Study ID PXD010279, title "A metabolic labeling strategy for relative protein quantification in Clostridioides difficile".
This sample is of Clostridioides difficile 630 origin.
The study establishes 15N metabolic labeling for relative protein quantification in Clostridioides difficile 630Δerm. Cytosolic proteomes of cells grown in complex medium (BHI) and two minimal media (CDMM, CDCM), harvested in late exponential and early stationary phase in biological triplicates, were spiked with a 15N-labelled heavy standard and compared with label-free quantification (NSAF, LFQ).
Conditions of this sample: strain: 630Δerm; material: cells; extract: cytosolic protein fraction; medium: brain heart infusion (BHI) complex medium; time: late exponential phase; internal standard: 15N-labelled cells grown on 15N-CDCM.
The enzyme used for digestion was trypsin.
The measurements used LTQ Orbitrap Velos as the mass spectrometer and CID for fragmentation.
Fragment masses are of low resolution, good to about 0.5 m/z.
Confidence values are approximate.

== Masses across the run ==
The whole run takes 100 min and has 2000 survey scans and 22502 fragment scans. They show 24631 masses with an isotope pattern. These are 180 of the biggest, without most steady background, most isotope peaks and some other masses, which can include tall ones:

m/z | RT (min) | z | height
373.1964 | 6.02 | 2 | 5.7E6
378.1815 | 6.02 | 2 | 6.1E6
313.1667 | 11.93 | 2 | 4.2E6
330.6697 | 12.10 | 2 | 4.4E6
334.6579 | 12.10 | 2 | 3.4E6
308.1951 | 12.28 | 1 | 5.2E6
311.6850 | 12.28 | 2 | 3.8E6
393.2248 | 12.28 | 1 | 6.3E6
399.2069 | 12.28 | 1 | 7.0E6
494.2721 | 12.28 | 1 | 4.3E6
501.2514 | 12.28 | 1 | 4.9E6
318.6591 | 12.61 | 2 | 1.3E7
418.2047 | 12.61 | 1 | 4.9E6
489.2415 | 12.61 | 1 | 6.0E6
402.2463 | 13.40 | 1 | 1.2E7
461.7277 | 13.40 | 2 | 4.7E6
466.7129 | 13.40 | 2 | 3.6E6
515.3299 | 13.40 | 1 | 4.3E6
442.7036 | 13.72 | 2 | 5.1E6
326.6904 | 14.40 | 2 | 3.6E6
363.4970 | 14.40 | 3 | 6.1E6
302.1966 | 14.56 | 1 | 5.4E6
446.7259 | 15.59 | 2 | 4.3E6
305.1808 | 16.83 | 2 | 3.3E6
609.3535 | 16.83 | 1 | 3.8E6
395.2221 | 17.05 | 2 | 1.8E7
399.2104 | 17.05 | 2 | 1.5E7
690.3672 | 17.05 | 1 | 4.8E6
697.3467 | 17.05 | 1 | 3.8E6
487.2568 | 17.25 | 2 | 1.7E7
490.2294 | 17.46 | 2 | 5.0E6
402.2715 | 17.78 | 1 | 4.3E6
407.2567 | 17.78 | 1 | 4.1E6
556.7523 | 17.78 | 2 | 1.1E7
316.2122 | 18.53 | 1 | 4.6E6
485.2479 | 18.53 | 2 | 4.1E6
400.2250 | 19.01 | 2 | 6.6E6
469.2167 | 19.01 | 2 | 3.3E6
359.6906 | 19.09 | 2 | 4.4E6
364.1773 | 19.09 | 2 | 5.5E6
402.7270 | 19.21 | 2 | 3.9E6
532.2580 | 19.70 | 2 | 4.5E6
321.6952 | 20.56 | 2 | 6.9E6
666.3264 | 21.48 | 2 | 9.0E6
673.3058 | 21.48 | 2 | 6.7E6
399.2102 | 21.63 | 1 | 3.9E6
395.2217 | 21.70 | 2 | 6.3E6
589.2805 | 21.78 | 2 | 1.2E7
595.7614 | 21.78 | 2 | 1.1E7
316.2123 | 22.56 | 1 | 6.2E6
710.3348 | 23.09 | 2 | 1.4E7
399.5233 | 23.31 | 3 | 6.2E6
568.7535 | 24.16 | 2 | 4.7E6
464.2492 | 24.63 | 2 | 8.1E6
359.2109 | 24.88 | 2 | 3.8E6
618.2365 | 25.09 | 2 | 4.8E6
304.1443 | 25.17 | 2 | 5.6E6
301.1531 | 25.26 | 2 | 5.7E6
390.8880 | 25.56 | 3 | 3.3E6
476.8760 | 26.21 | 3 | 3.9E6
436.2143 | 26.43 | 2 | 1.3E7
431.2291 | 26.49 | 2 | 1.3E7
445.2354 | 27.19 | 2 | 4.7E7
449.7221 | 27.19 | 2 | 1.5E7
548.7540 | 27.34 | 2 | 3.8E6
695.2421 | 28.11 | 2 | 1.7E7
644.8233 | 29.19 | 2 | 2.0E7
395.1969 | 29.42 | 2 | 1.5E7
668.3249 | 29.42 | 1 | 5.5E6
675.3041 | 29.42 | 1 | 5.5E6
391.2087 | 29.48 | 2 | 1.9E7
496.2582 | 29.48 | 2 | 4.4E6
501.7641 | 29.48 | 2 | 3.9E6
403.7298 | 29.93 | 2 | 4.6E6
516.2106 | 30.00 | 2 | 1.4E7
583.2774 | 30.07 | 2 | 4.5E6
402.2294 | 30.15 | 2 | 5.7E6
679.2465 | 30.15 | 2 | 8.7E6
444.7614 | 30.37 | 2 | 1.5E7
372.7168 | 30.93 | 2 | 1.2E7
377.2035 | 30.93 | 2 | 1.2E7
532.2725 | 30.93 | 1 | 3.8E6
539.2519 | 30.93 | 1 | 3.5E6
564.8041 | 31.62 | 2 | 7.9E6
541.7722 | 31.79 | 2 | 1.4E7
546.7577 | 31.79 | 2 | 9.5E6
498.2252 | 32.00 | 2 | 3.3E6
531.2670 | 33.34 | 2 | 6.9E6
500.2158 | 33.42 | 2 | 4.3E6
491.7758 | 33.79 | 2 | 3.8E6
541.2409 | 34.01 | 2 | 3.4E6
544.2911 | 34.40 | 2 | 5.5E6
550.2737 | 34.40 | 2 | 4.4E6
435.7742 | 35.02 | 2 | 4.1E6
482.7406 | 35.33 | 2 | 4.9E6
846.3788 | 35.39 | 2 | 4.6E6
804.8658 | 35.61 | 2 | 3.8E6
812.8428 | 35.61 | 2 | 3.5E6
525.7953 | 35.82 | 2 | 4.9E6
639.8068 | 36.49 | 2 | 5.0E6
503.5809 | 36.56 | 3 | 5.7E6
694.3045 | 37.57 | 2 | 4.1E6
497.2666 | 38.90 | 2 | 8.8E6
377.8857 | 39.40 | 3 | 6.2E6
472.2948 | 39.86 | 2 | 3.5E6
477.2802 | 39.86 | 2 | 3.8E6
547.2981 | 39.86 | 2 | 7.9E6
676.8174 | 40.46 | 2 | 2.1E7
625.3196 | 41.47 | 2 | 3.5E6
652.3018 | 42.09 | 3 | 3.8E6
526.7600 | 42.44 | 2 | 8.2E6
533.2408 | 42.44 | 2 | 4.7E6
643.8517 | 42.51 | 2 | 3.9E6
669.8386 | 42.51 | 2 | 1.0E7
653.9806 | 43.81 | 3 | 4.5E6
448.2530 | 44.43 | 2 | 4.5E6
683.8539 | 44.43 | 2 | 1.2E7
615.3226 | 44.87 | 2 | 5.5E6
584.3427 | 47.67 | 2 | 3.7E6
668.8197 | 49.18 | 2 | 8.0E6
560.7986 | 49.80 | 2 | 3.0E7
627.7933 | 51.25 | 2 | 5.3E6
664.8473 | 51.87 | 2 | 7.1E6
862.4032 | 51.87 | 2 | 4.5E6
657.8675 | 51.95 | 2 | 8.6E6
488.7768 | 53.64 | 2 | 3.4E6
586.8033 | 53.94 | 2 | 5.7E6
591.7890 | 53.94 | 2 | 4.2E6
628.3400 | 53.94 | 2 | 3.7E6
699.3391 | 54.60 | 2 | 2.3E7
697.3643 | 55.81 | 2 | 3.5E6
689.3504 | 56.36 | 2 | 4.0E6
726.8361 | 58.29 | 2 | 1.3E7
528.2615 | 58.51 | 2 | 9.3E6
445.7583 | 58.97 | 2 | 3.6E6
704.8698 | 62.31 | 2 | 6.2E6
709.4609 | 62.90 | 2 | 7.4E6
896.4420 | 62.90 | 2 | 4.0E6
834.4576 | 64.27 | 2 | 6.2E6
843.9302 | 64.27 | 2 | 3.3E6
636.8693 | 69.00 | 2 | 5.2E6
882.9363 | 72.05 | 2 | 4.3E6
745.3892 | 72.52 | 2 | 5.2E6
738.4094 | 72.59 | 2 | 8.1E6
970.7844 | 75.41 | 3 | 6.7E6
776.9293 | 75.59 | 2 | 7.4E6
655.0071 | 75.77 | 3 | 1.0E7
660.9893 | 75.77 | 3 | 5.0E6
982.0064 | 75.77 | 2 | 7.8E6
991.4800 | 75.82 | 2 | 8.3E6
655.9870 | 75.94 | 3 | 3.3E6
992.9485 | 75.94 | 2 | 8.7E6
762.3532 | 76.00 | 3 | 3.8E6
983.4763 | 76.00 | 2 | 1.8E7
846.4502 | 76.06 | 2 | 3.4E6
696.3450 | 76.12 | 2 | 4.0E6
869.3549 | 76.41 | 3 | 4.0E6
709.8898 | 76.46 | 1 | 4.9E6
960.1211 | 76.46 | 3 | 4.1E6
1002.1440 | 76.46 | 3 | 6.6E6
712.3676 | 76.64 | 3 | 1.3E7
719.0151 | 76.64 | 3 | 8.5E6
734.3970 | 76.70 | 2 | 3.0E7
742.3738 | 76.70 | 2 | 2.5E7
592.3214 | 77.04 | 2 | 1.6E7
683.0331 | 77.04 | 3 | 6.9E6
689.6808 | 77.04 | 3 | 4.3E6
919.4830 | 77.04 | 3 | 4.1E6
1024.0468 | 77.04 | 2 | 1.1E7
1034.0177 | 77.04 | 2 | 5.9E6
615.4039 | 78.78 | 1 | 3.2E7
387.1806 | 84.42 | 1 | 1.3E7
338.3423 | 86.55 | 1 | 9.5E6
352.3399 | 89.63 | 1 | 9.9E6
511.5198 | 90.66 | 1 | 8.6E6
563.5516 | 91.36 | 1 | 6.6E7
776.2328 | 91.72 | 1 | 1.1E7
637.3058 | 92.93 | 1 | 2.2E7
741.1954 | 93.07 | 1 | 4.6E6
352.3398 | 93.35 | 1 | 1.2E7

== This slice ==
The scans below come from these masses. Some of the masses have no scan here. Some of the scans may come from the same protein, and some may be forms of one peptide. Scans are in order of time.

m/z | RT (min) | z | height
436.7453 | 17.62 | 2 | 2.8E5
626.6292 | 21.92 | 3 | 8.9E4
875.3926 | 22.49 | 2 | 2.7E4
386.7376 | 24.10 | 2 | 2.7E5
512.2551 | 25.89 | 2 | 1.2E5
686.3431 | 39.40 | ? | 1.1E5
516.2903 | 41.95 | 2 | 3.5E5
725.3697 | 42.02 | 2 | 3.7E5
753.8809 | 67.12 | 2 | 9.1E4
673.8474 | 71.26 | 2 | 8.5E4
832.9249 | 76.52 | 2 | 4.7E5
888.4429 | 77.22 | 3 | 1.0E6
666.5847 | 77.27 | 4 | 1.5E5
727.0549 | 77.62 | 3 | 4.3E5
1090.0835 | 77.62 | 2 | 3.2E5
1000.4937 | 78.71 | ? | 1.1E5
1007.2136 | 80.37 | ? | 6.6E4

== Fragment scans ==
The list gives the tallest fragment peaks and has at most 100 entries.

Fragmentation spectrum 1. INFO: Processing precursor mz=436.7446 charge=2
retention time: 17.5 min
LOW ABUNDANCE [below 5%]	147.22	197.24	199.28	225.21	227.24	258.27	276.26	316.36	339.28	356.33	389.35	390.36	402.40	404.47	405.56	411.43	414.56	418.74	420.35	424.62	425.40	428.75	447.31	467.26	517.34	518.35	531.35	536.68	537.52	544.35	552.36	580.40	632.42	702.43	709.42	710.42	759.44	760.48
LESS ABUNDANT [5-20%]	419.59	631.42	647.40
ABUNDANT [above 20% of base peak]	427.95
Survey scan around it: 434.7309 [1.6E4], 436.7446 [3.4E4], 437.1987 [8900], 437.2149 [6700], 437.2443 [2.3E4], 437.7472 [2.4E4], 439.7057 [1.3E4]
Proposed sequence: QINQIEK 0.85 or anything else 0.15
Source protein: Threonylcarbamoyladenosine tRNA methylthiotransferase MtaB (CD630_24480, Q182D3)
Fragment annotation: 427.95 is precursor-H2O^2+, 631.42 is y5, 389.35 is y3, 467.26 is b4-NH3, 580.40 is b5-NH3, 709.42 is b6-NH3, 276.26 is y2, 147.22 is y1, 517.34 is y4, 632.42 is y5 isotope, 710.42 is b6-NH3 isotope, 390.36 is y3 isotope

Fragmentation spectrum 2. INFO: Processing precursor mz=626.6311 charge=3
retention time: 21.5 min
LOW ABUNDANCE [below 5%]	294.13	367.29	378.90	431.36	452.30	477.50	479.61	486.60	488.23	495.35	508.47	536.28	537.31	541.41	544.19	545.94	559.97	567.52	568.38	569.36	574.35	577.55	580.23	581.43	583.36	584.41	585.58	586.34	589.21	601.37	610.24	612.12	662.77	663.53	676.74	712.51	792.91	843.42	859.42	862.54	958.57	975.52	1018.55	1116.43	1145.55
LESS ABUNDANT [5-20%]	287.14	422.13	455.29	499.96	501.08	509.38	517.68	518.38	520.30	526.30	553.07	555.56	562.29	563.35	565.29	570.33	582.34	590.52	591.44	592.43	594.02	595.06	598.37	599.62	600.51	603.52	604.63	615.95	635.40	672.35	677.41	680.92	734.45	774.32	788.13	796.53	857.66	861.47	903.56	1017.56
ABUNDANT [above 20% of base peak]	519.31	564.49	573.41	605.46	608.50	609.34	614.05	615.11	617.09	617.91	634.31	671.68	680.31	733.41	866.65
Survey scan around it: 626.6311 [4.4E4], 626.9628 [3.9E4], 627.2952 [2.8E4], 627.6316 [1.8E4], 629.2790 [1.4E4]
Proposed sequence: KGTPAATM(+15.99)ENQVDPQM(+15.99)K 0.99
Source protein: Threonylcarbamoyladenosine tRNA methylthiotransferase MtaB (CD630_24480, Q182D3)
Fragment annotation: 573.41 is b11^2+, 519.31 is y4, 614.05 is b12-H2O^2+, 733.41 is y6, 564.49 is b11-H2O^2+, 634.31 is y5, 680.31 is b13^2+, 866.65 is b16^2+ or y16-H2O^2+, 796.53 is y14^2+, 509.38 is b10^2+ or b6-NH3, 734.45 is y6 isotope, 635.40 is y5 isotope, 520.30 is y4 isotope, 526.30 is b6, 455.29 is b5, 857.66 is b16-H2O^2+, 774.32 is b8, 861.47 is y7, 903.56 is b9, 287.14 is b3, 1017.56 is b10, 1145.55 is b11, 1018.55 is b10 isotope, 975.52 is y8, 294.13 is y2, 862.54 is y7 isotope

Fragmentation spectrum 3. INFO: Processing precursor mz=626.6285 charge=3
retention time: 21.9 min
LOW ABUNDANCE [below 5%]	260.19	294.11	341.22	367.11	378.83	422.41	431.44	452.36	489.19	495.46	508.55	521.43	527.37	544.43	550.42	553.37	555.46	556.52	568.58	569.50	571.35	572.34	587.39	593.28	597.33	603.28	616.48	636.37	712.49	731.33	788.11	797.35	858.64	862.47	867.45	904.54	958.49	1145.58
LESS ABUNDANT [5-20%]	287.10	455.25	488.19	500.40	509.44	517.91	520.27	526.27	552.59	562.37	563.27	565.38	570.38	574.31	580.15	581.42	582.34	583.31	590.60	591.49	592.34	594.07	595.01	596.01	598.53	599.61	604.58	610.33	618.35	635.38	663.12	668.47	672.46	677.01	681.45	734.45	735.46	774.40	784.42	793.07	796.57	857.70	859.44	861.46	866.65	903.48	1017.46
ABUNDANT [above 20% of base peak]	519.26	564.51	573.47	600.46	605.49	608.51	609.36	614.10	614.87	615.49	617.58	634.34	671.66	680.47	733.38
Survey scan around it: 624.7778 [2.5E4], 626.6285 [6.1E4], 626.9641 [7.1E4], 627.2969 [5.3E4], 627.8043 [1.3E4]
Same precursor as scan 2 and at about the same time. The peaks in common include scan 2's b11^2+, b13^2+, y2, y4, y5, y6, y7 and y14^2+.
Proposed sequence: KGTPAATM(+15.99)ENQVDPQM(+15.99)K 0.99
Source protein: Threonylcarbamoyladenosine tRNA methylthiotransferase MtaB (CD630_24480, Q182D3)
Fragment annotation: 573.47 is b11^2+, 519.26 is y4, 609.36 is b7-H2O, 733.38 is y6, 680.47 is b13^2+, 634.34 is y5, 564.51 is b11-H2O^2+, 509.44 is b10^2+, 866.65 is b16^2+ or y16-H2O^2+, 520.27 is y4 isotope, 734.45 is y6 isotope, 796.57 is y14^2+, 635.38 is y5 isotope, 455.25 is b5, 526.27 is b6, 861.46 is y7, 287.10 is b3, 793.07 is b15^2+, 774.40 is b8, 903.48 is b9, 1017.46 is b10, 1145.58 is b11, 712.49 is y12^2+, 527.37 is b6 isotope, 294.11 is y2, 862.47 is y7 isotope, 904.54 is b9 isotope

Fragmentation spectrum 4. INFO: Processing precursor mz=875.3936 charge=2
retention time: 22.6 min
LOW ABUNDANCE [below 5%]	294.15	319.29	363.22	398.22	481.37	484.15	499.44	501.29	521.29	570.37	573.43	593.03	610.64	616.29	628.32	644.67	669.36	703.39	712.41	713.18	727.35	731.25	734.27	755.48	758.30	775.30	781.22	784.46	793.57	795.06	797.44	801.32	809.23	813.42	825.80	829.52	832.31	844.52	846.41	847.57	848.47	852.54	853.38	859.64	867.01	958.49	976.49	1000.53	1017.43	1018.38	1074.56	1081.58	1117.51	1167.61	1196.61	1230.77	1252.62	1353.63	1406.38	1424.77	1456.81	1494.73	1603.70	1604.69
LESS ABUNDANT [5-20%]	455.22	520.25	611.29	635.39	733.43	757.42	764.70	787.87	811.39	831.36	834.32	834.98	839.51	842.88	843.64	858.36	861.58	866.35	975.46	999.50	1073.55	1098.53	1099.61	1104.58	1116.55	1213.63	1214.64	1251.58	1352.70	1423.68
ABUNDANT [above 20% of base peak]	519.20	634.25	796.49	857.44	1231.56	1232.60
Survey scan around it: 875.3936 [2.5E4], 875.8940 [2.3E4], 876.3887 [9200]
Against scan 3, this peptide measures about 128.09 Da lighter. The peaks in common include scan 3's y2, y4, y5, y6, y7, y12^2+ and y14^2+. Shifted by that mass: that scan's b6 to 398.22 (b5 here), b9 to 775.30 (b8 here), b11 to 1017.43 (b10 here).
Proposed sequence: GTPAATM(+15.99)ENQVDPQM(+15.99)K 0.99
Source protein: Threonylcarbamoyladenosine tRNA methylthiotransferase MtaB (CD630_24480, Q182D3)
Fragment annotation: 796.49 is y14^2+, 519.20 is y4, 1231.56 is b12, 634.25 is y5, 1232.60 is b12 isotope, 1098.53 is b11-H2O, 1116.55 is b11, 1213.63 is b12-H2O, 1099.61 is b11-H2O isotope, 520.25 is y4 isotope, 866.35 is precursor-H2O^2+, 1251.58 is y10, 1104.58 is y9, 1214.64 is b12-H2O isotope, 733.43 is y6, 1352.70 is y11, 757.42 is b8-H2O, 999.50 is b10-H2O, 1423.68 is y12, 975.46 is y8, 635.39 is y5 isotope, 861.58 is y7, 1353.63 is y11 isotope, 1117.51 is b11 isotope, 481.37 is b6-H2O, 1017.43 is b10, 775.30 is b8, 1603.70 is b15, 1424.77 is y12 isotope, 976.49 is y8 isotope, 616.29 is y5-H2O, 1494.73 is y13, 734.27 is y6 isotope, 628.32 is b7-H2O, 958.49 is y8-NH3, 501.29 is y4-H2O, 1604.69 is b15 isotope, 758.30 is b8-H2O isotope, 712.41 is y12^2+, 1456.81 is b14, 1252.62 is y10 isotope, 398.22 is b5, 1018.38 is b10 isotope, 294.15 is y2

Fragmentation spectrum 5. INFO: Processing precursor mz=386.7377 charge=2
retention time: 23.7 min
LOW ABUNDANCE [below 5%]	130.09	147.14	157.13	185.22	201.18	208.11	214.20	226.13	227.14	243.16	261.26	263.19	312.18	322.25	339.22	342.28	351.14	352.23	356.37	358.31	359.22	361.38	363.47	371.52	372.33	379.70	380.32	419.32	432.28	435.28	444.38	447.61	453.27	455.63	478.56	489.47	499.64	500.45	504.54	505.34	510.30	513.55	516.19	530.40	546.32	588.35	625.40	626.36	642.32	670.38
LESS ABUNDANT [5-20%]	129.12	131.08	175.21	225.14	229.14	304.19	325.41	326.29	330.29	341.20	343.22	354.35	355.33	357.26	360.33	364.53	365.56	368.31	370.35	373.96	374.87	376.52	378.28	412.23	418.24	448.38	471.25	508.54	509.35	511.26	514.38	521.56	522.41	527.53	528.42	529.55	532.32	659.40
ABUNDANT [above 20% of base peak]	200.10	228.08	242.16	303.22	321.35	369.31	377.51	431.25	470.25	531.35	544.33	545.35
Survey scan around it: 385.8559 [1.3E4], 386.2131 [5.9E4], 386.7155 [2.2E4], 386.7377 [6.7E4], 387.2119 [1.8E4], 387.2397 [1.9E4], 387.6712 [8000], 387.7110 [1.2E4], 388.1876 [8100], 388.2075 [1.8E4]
Proposed sequence: AGLVERK 0.99
Source protein: Transcriptional regulator, MarR family (CD630_22120, Q186A0)
Fragment annotation: 531.35 is y4, 303.22 is y2, 242.16 is b3, 470.25 is b5, 377.51 is precursor-H2O^2+, 225.14 is b3-NH3, 341.20 is b4, 532.32 is y4 isotope, 471.25 is b5 isotope, 432.28 is y3, 147.14 is y1, 214.20 is a3

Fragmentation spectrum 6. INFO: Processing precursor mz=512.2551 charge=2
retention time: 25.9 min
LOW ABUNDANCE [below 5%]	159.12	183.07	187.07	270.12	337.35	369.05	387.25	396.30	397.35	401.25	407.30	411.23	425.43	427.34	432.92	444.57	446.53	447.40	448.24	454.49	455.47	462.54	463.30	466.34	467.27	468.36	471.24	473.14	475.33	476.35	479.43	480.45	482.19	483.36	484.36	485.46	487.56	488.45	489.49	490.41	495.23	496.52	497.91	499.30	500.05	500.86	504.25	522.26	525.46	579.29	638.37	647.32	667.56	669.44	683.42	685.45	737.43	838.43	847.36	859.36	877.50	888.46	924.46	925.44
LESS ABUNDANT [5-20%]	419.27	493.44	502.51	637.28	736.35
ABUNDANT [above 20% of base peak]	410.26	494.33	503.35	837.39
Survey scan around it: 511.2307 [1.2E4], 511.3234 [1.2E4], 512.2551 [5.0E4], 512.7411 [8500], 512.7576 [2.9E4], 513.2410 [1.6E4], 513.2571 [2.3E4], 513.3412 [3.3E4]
Proposed sequence: VSTVDDIM(+15.99)K 0.99
Source protein: Threonylcarbamoyladenosine tRNA methylthiotransferase MtaB (CD630_24480, Q182D3)
Fragment annotation: 410.26 is y7-H2O^2+, 503.35 is precursor-H2O^2+, 837.39 is y7, 637.28 is y5, 736.35 is y6, 419.27 is y7^2+, 924.46 is y8, 187.07 is b2, 838.43 is y7 isotope, 270.12 is b3-H2O, 522.26 is y4, 638.37 is y5 isotope, 387.25 is b4, 737.43 is y6 isotope, 925.44 is y8 isotope

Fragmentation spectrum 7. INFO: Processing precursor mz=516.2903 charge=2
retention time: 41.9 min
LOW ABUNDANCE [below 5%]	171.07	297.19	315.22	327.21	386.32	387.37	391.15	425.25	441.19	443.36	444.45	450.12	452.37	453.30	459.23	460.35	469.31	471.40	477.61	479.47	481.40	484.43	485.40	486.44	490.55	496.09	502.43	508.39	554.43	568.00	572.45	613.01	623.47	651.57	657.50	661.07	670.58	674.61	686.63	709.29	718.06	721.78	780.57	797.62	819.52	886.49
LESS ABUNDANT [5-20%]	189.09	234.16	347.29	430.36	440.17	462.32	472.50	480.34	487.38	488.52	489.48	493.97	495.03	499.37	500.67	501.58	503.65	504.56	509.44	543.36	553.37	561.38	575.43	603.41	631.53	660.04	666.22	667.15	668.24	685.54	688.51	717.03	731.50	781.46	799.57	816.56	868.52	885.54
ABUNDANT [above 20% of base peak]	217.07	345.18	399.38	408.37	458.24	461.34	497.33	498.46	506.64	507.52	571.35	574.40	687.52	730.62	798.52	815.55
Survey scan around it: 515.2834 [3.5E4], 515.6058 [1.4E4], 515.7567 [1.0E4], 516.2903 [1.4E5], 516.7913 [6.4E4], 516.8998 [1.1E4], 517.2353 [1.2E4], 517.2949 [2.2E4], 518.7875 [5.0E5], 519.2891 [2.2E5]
Proposed sequence: SEQLLNLSK 0.99
Source protein: Threonylcarbamoyladenosine tRNA methylthiotransferase MtaB (CD630_24480, Q182D3)
Fragment annotation: 815.55 is y7, 574.40 is y5, 687.52 is y6, 507.52 is precursor-H2O^2+, 461.34 is y4, 408.37 is y7^2+, 458.24 is b4, 571.35 is b5, 798.52 is b7, 217.07 is b2, 345.18 is b3, 816.56 is y7 isotope, 234.16 is y2, 688.51 is y6 isotope, 347.29 is y3, 189.09 is a2, 885.54 is b8, 781.46 is b7-NH3, 575.43 is y5 isotope, 553.37 is b5-H2O, 868.52 is b8-NH3, 462.32 is y4 isotope, 799.57 is b7 isotope, 572.45 is b5 isotope, 459.23 is b4 isotope, 797.62 is y7-H2O, 886.49 is b8 isotope, 327.21 is b3-H2O

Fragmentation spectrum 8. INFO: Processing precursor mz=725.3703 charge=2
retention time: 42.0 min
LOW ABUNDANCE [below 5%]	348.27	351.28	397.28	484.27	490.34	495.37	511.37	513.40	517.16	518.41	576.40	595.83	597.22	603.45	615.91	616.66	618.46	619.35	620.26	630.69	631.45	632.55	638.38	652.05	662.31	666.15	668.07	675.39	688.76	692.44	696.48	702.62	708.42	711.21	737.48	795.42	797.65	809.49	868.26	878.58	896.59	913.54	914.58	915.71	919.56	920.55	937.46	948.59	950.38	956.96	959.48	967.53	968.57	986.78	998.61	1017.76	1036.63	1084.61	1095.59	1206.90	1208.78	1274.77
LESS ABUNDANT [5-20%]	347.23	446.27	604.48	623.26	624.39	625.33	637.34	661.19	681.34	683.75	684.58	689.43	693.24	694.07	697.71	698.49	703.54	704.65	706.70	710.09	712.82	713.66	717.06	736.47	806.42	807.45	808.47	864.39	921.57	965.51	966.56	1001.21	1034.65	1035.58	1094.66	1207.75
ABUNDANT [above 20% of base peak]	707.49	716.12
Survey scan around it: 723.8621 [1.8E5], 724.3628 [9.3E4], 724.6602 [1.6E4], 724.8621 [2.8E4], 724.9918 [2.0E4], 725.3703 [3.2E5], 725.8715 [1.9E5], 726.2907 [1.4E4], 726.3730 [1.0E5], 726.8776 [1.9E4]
Proposed sequence: QIIETQVM(+15.99)SIDR picked at isotope +1 0.90
Source protein: tRNA(Ile)-lysidine synthase (tilS, Q181G3)
Fragment annotation: 716.12 is precursor-H2O^2+, 965.51 is y8, 637.34 is y5, 713.66 is b6, 1207.75 is y10, 736.47 is y6, 966.56 is y8 isotope, 1094.66 is y9, 490.34 is y4, 696.48 is b6-NH3, 484.27 is b4, 959.48 is b8, 1208.78 is y10 isotope, 1095.59 is y9 isotope, 638.38 is y5 isotope, 1274.77 is b11, 737.48 is y6 isotope

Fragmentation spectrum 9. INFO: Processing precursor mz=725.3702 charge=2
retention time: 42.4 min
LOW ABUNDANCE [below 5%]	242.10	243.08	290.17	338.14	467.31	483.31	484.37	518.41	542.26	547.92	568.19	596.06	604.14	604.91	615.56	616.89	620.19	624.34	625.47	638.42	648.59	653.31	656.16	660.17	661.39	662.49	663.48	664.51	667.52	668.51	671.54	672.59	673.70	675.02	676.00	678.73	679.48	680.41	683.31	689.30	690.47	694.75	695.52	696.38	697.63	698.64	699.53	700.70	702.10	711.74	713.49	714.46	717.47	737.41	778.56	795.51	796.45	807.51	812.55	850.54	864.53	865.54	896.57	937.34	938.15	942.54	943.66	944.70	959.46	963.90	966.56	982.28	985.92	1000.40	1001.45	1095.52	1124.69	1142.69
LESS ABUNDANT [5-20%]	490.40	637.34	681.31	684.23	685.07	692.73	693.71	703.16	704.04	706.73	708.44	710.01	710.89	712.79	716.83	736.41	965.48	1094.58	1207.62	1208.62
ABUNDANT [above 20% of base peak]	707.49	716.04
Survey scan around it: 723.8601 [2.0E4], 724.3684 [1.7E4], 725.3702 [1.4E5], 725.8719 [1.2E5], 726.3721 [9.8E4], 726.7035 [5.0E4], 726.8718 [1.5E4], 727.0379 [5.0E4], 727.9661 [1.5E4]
Proposed sequence: QIIETQVM(+15.99)SIDR picked at isotope +1 0.90
Source protein: tRNA(Ile)-lysidine synthase (tilS, Q181G3)
Fragment annotation: 716.04 is precursor-H2O^2+, 965.48 is y8, 637.34 is y5, 490.40 is y4, 1094.58 is y9, 1207.62 is y10, 736.41 is y6, 1208.62 is y10 isotope, 795.51 is b7-NH3, 713.49 is b6, 966.56 is y8 isotope, 864.53 is y7, 959.46 is b8, 696.38 is b6-NH3, 1095.52 is y9 isotope, 796.45 is b7-NH3 isotope, 737.41 is y6 isotope, 812.55 is b7, 638.42 is y5 isotope, 714.46 is b6 isotope, 290.17 is y2, 942.54 is b8-NH3, 484.37 is b4, 467.31 is b4-NH3, 1142.69 is b10-NH3, 865.54 is y7 isotope

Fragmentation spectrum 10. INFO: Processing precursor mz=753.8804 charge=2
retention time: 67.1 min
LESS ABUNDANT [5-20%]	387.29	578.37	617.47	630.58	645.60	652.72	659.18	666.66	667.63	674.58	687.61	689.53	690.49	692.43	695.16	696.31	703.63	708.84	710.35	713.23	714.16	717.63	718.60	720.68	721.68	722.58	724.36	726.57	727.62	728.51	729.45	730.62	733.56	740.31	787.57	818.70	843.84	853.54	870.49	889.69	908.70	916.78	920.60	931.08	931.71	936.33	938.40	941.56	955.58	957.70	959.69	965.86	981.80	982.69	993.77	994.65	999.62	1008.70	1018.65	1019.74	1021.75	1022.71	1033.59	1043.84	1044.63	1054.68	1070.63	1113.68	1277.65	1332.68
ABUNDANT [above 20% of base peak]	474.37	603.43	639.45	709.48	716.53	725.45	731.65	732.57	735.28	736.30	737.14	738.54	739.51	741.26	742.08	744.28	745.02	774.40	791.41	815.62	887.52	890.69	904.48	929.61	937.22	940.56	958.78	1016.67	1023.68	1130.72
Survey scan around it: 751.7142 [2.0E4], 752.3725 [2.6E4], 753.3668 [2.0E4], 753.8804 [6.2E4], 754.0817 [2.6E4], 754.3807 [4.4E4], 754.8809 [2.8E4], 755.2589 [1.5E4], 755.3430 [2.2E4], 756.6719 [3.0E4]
Proposed sequence: DNFNSNVIESIVR 0.99
Source protein: tRNA(Ile)-lysidine synthase (tilS, Q181G3)
Fragment annotation: 716.53 is y6, 603.43 is y5, 1016.67 is y9, 1130.72 is y10, 474.37 is y4, 929.61 is y8, 639.45 is y11^2+, 745.02 is precursor-H2O^2+, 774.40 is b7-NH3, 791.41 is b7, 815.62 is y7, 904.48 is b8, 1332.68 is b12, 1033.59 is b9, 717.63 is y6 isotope, 692.43 is b6, 999.62 is y9-NH3, 387.29 is y3, 578.37 is b5, 1113.68 is y10-NH3

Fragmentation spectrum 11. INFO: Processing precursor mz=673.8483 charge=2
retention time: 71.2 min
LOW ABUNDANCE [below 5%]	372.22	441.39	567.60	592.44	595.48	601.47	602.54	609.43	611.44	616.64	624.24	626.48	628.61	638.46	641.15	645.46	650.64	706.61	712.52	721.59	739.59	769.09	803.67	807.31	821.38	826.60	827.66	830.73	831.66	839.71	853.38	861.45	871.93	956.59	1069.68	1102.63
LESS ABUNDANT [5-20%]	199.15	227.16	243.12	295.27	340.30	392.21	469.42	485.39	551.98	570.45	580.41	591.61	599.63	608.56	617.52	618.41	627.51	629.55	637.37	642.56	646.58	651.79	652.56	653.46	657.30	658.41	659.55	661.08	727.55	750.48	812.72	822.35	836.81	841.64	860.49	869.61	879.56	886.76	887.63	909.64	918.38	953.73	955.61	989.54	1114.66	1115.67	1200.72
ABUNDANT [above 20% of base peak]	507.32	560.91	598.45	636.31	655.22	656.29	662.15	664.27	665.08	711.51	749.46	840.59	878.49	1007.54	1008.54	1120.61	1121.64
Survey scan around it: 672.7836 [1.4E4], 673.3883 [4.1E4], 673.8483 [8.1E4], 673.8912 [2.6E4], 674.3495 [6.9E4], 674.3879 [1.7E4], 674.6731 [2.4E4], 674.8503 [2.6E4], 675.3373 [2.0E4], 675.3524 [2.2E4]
Proposed sequence: LLIEELEDNMK 0.99
Source protein: (R)-2-hydroxyisocaproyl-CoA dehydratase alpha subunit (hadB, Q5U924)
Fragment annotation: 1120.61 is y9, 1007.54 is y8, 878.49 is y7, 636.31 is y5, 560.91 is y9^2+, 749.46 is y6, 665.08 is precursor-H2O^2+, 507.32 is y4, 1121.64 is y9 isotope, 711.51 is b6, 840.59 is b7, 1008.54 is y8 isotope, 598.45 is b5, 227.16 is b2, 469.42 is b4, 879.56 is y7 isotope, 955.61 is b8, 551.98 is y9-H2O^2+, 392.21 is y3, 860.49 is y7-H2O, 989.54 is y8-H2O, 1200.72 is b10, 637.37 is y5 isotope, 199.15 is a2, 340.30 is b3, 750.48 is y6 isotope, 599.63 is b5 isotope, 580.41 is b5-H2O, 841.64 is b7 isotope, 570.45 is a5, 1069.68 is b9, 956.59 is b8 isotope, 1102.63 is y9-H2O, 712.52 is b6 isotope, 441.39 is a4

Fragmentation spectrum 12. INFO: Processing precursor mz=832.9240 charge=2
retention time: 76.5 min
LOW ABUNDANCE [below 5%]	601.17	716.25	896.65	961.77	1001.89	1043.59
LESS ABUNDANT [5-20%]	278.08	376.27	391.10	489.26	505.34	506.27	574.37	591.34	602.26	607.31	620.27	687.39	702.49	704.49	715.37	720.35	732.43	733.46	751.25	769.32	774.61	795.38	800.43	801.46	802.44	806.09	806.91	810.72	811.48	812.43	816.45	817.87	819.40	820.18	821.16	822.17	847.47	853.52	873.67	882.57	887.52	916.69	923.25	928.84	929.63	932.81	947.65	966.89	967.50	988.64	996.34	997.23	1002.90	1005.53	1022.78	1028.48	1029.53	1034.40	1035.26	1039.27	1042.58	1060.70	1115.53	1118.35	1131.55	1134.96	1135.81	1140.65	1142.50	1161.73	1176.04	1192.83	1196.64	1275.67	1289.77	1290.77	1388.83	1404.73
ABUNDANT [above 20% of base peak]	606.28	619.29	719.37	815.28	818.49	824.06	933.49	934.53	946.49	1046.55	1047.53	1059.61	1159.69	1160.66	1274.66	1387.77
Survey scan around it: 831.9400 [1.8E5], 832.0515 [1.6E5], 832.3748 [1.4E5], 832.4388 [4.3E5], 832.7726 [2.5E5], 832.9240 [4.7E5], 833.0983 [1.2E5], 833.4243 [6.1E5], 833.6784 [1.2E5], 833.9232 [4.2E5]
Proposed sequence: YNLDIIDVITEDNK 0.99
Source protein: Leucine--tRNA ligase (leuS, Q182K8)
Fragment annotation: 1046.55 is y9, 933.49 is y8, 606.28 is y5, 719.37 is y6, 1047.53 is y9 isotope, 1059.61 is b9, 1274.66 is y11, 946.49 is b8, 934.53 is y8 isotope, 1159.69 is y10, 619.29 is b5, 1387.77 is y12, 818.49 is y7, 1160.66 is b10, 824.06 is precursor-H2O^2+, 732.43 is b6, 1275.67 is y11 isotope, 1060.70 is b9 isotope, 1388.83 is y12 isotope, 506.27 is b4, 1042.58 is b9-NH3, 715.37 is b6-NH3, 505.34 is y4, 720.35 is y6 isotope, 602.26 is b5-NH3, 607.31 is y5 isotope, 278.08 is b2, 591.34 is a5, 947.65 is b8 isotope, 1404.73 is b12, 1029.53 is y9-NH3, 800.43 is y7-H2O, 620.27 is b5 isotope, 733.46 is b6 isotope, 1161.73 is b10 isotope, 847.47 is b7, 489.26 is b4-NH3, 704.49 is a6, 1028.48 is y9-H2O, 376.27 is y3, 1289.77 is b11, 1290.77 is b11 isotope, 1043.59 is b9-NH3 isotope, 716.25 is b6-NH3 isotope

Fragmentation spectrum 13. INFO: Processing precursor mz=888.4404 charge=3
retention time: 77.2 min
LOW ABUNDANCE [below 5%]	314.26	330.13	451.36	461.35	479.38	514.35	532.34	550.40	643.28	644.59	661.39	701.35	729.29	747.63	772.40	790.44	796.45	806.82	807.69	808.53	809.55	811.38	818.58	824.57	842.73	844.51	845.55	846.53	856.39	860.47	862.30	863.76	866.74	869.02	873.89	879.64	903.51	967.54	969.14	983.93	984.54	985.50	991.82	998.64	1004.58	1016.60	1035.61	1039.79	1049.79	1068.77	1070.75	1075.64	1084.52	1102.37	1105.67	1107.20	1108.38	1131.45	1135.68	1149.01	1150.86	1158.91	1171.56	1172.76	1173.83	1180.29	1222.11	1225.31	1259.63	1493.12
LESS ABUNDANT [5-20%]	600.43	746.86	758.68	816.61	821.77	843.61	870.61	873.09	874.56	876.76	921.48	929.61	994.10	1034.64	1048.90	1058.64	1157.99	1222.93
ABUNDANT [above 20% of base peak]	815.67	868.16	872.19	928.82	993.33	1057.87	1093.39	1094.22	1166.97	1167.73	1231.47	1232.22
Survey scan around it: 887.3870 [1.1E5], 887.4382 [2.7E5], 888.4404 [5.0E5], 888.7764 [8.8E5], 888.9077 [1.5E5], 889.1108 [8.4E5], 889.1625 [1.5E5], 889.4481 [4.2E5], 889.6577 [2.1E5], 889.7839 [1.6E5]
Proposed sequence: TTEFAEELLNDLDTLDGWPEKVK 0.99
Source protein: Leucine--tRNA ligase (leuS, Q182K8)
Fragment annotation: 1231.47 is y21^2+, 1166.97 is y20^2+, 1093.39 is y19^2+, 1057.87 is y18^2+, 872.19 is y15^2+, 815.67 is y14^2+, 993.33 is y17^2+, 928.82 is y16^2+, 1048.90 is y18-H2O^2+, 1034.64 is b9, 921.48 is b8, 843.61 is y7, 600.43 is y5, 758.68 is y13^2+, 808.53 is b7, 790.44 is b7-H2O, 314.26 is b3-H2O, 1016.60 is b9-H2O, 844.51 is y7 isotope, 1172.76 is y10, 644.59 is y11^2+, 1035.61 is b9 isotope, 550.40 is b5, 479.38 is b4

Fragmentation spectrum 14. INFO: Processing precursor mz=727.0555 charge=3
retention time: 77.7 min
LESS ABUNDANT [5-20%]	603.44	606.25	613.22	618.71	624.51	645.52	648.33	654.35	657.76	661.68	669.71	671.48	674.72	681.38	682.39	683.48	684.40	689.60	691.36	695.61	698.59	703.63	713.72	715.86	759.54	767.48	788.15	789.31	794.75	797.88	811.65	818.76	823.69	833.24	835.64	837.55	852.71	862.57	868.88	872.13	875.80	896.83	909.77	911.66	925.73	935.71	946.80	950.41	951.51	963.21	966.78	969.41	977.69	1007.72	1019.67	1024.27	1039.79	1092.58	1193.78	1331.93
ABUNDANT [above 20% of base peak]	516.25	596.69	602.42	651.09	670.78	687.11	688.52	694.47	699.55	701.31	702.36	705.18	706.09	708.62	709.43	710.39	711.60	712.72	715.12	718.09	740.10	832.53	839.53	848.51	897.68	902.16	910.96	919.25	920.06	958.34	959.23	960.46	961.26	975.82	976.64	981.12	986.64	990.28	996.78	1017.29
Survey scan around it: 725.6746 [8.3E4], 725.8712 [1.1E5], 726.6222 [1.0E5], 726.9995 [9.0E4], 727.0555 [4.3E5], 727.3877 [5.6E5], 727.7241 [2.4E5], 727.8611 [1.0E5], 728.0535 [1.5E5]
Proposed sequence: LSSVEPILFTDEFVNEVLK 0.99
Source protein: Threonylcarbamoyladenosine tRNA methylthiotransferase MtaB (CD630_24480, Q182D3)
Fragment annotation: 1017.29 is b18^2+, 701.31 is y6, 960.46 is b17^2+, 902.16 is b16-H2O^2+, 670.78 is y11^2+, 839.53 is b8, 848.51 is y7, 990.28 is y17^2+, 602.42 is y5, 702.36 is y6 isotope, 832.53 is y14^2+, 740.10 is b13^2+, 986.64 is b9, 910.96 is b16^2+, 516.25 is b5, 1092.58 is y9, 613.22 is b6, 603.44 is y5 isotope, 946.80 is y16^2+

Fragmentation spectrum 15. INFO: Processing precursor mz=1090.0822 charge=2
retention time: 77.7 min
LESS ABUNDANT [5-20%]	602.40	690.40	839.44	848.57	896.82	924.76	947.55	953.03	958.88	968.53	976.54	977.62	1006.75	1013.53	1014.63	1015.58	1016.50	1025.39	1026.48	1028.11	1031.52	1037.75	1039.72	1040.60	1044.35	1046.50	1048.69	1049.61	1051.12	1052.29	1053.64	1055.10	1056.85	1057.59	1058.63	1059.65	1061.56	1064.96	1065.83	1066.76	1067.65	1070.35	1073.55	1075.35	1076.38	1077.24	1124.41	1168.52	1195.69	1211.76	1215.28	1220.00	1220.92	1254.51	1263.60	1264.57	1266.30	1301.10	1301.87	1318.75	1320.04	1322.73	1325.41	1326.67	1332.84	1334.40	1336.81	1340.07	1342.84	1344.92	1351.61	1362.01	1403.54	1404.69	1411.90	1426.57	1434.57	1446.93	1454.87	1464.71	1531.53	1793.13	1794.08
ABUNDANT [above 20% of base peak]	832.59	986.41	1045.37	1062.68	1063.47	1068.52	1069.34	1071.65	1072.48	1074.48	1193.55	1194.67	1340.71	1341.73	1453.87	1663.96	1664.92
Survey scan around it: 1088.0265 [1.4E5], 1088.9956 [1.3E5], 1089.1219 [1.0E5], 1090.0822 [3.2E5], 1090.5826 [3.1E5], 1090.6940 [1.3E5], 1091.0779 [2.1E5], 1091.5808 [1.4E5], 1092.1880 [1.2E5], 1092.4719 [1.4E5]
The same neutral mass as scan 14, in a different charge state and at about the same time. The peaks in common include scan 14's b8, y5, y7 and y14^2+.
Proposed sequence: LSSVEPILFTDEFVNEVLK 0.90
Source protein: Threonylcarbamoyladenosine tRNA methylthiotransferase MtaB (CD630_24480, Q182D3)
Fragment annotation: 1663.96 is y14, 1340.71 is y11, 1193.55 is y10, 1453.87 is y12, 1664.92 is y14 isotope, 832.59 is y14^2+, 1341.73 is y11 isotope, 1194.67 is y10 isotope, 968.53 is b9-H2O, 1793.13 is y15, 848.57 is y7, 1454.87 is y12 isotope, 977.62 is y8, 602.40 is y5, 839.44 is b8, 1794.08 is y15 isotope

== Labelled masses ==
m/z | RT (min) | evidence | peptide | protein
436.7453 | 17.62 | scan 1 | QINQIEK | Threonylcarbamoyladenosine tRNA methylthiotransferase MtaB (Q182D3)
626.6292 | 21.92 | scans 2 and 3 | KGTPAATM(+15.99)ENQVDPQM(+15.99)K | Threonylcarbamoyladenosine tRNA methylthiotransferase MtaB (Q182D3)
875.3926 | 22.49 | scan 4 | GTPAATM(+15.99)ENQVDPQM(+15.99)K | Threonylcarbamoyladenosine tRNA methylthiotransferase MtaB (Q182D3)
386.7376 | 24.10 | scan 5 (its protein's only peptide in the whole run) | AGLVERK | Transcriptional regulator, MarR family (Q186A0) (rests on one peptide)
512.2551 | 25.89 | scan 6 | VSTVDDIM(+15.99)K | Threonylcarbamoyladenosine tRNA methylthiotransferase MtaB (Q182D3)
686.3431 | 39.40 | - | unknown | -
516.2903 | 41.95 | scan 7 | SEQLLNLSK | Threonylcarbamoyladenosine tRNA methylthiotransferase MtaB (Q182D3)
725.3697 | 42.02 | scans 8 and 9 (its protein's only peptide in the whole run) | QIIETQVM(+15.99)SIDR picked at isotope +1 | tilS (rests on one peptide)
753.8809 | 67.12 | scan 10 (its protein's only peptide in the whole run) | DNFNSNVIESIVR | tilS (rests on one peptide)
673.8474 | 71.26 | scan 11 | LLIEELEDNMK | hadB
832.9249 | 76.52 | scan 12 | YNLDIIDVITEDNK | leuS
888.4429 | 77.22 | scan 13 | TTEFAEELLNDLDTLDGWPEKVK | leuS
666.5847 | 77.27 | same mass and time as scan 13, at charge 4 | TTEFAEELLNDLDTLDGWPEKVK | leuS
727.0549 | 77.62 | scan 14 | LSSVEPILFTDEFVNEVLK | Threonylcarbamoyladenosine tRNA methylthiotransferase MtaB (Q182D3)
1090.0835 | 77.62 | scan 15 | LSSVEPILFTDEFVNEVLK | Threonylcarbamoyladenosine tRNA methylthiotransferase MtaB (Q182D3)
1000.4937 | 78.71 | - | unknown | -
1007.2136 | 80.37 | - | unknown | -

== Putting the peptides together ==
- Scans 1, 2, 3, 4, 6, 7, 14 and 15: 6 peptides of Threonylcarbamoyladenosine tRNA methylthiotransferase MtaB (CD630_24480, Q182D3). These scans cover residues 118-126, 218-224, 230-248, 336-352 and 356-364 of its 432 residues.
- Scans 8, 9 and 10: 2 peptides of tRNA(Ile)-lysidine synthase (tilS, Q181G3). These scans cover residues 210-222 and 354-365 of its 462 residues.
- Scans 12 and 13: 2 peptides of Leucine--tRNA ligase (leuS, Q182K8). These scans cover residues 195-217 and 355-368 of its 806 residues.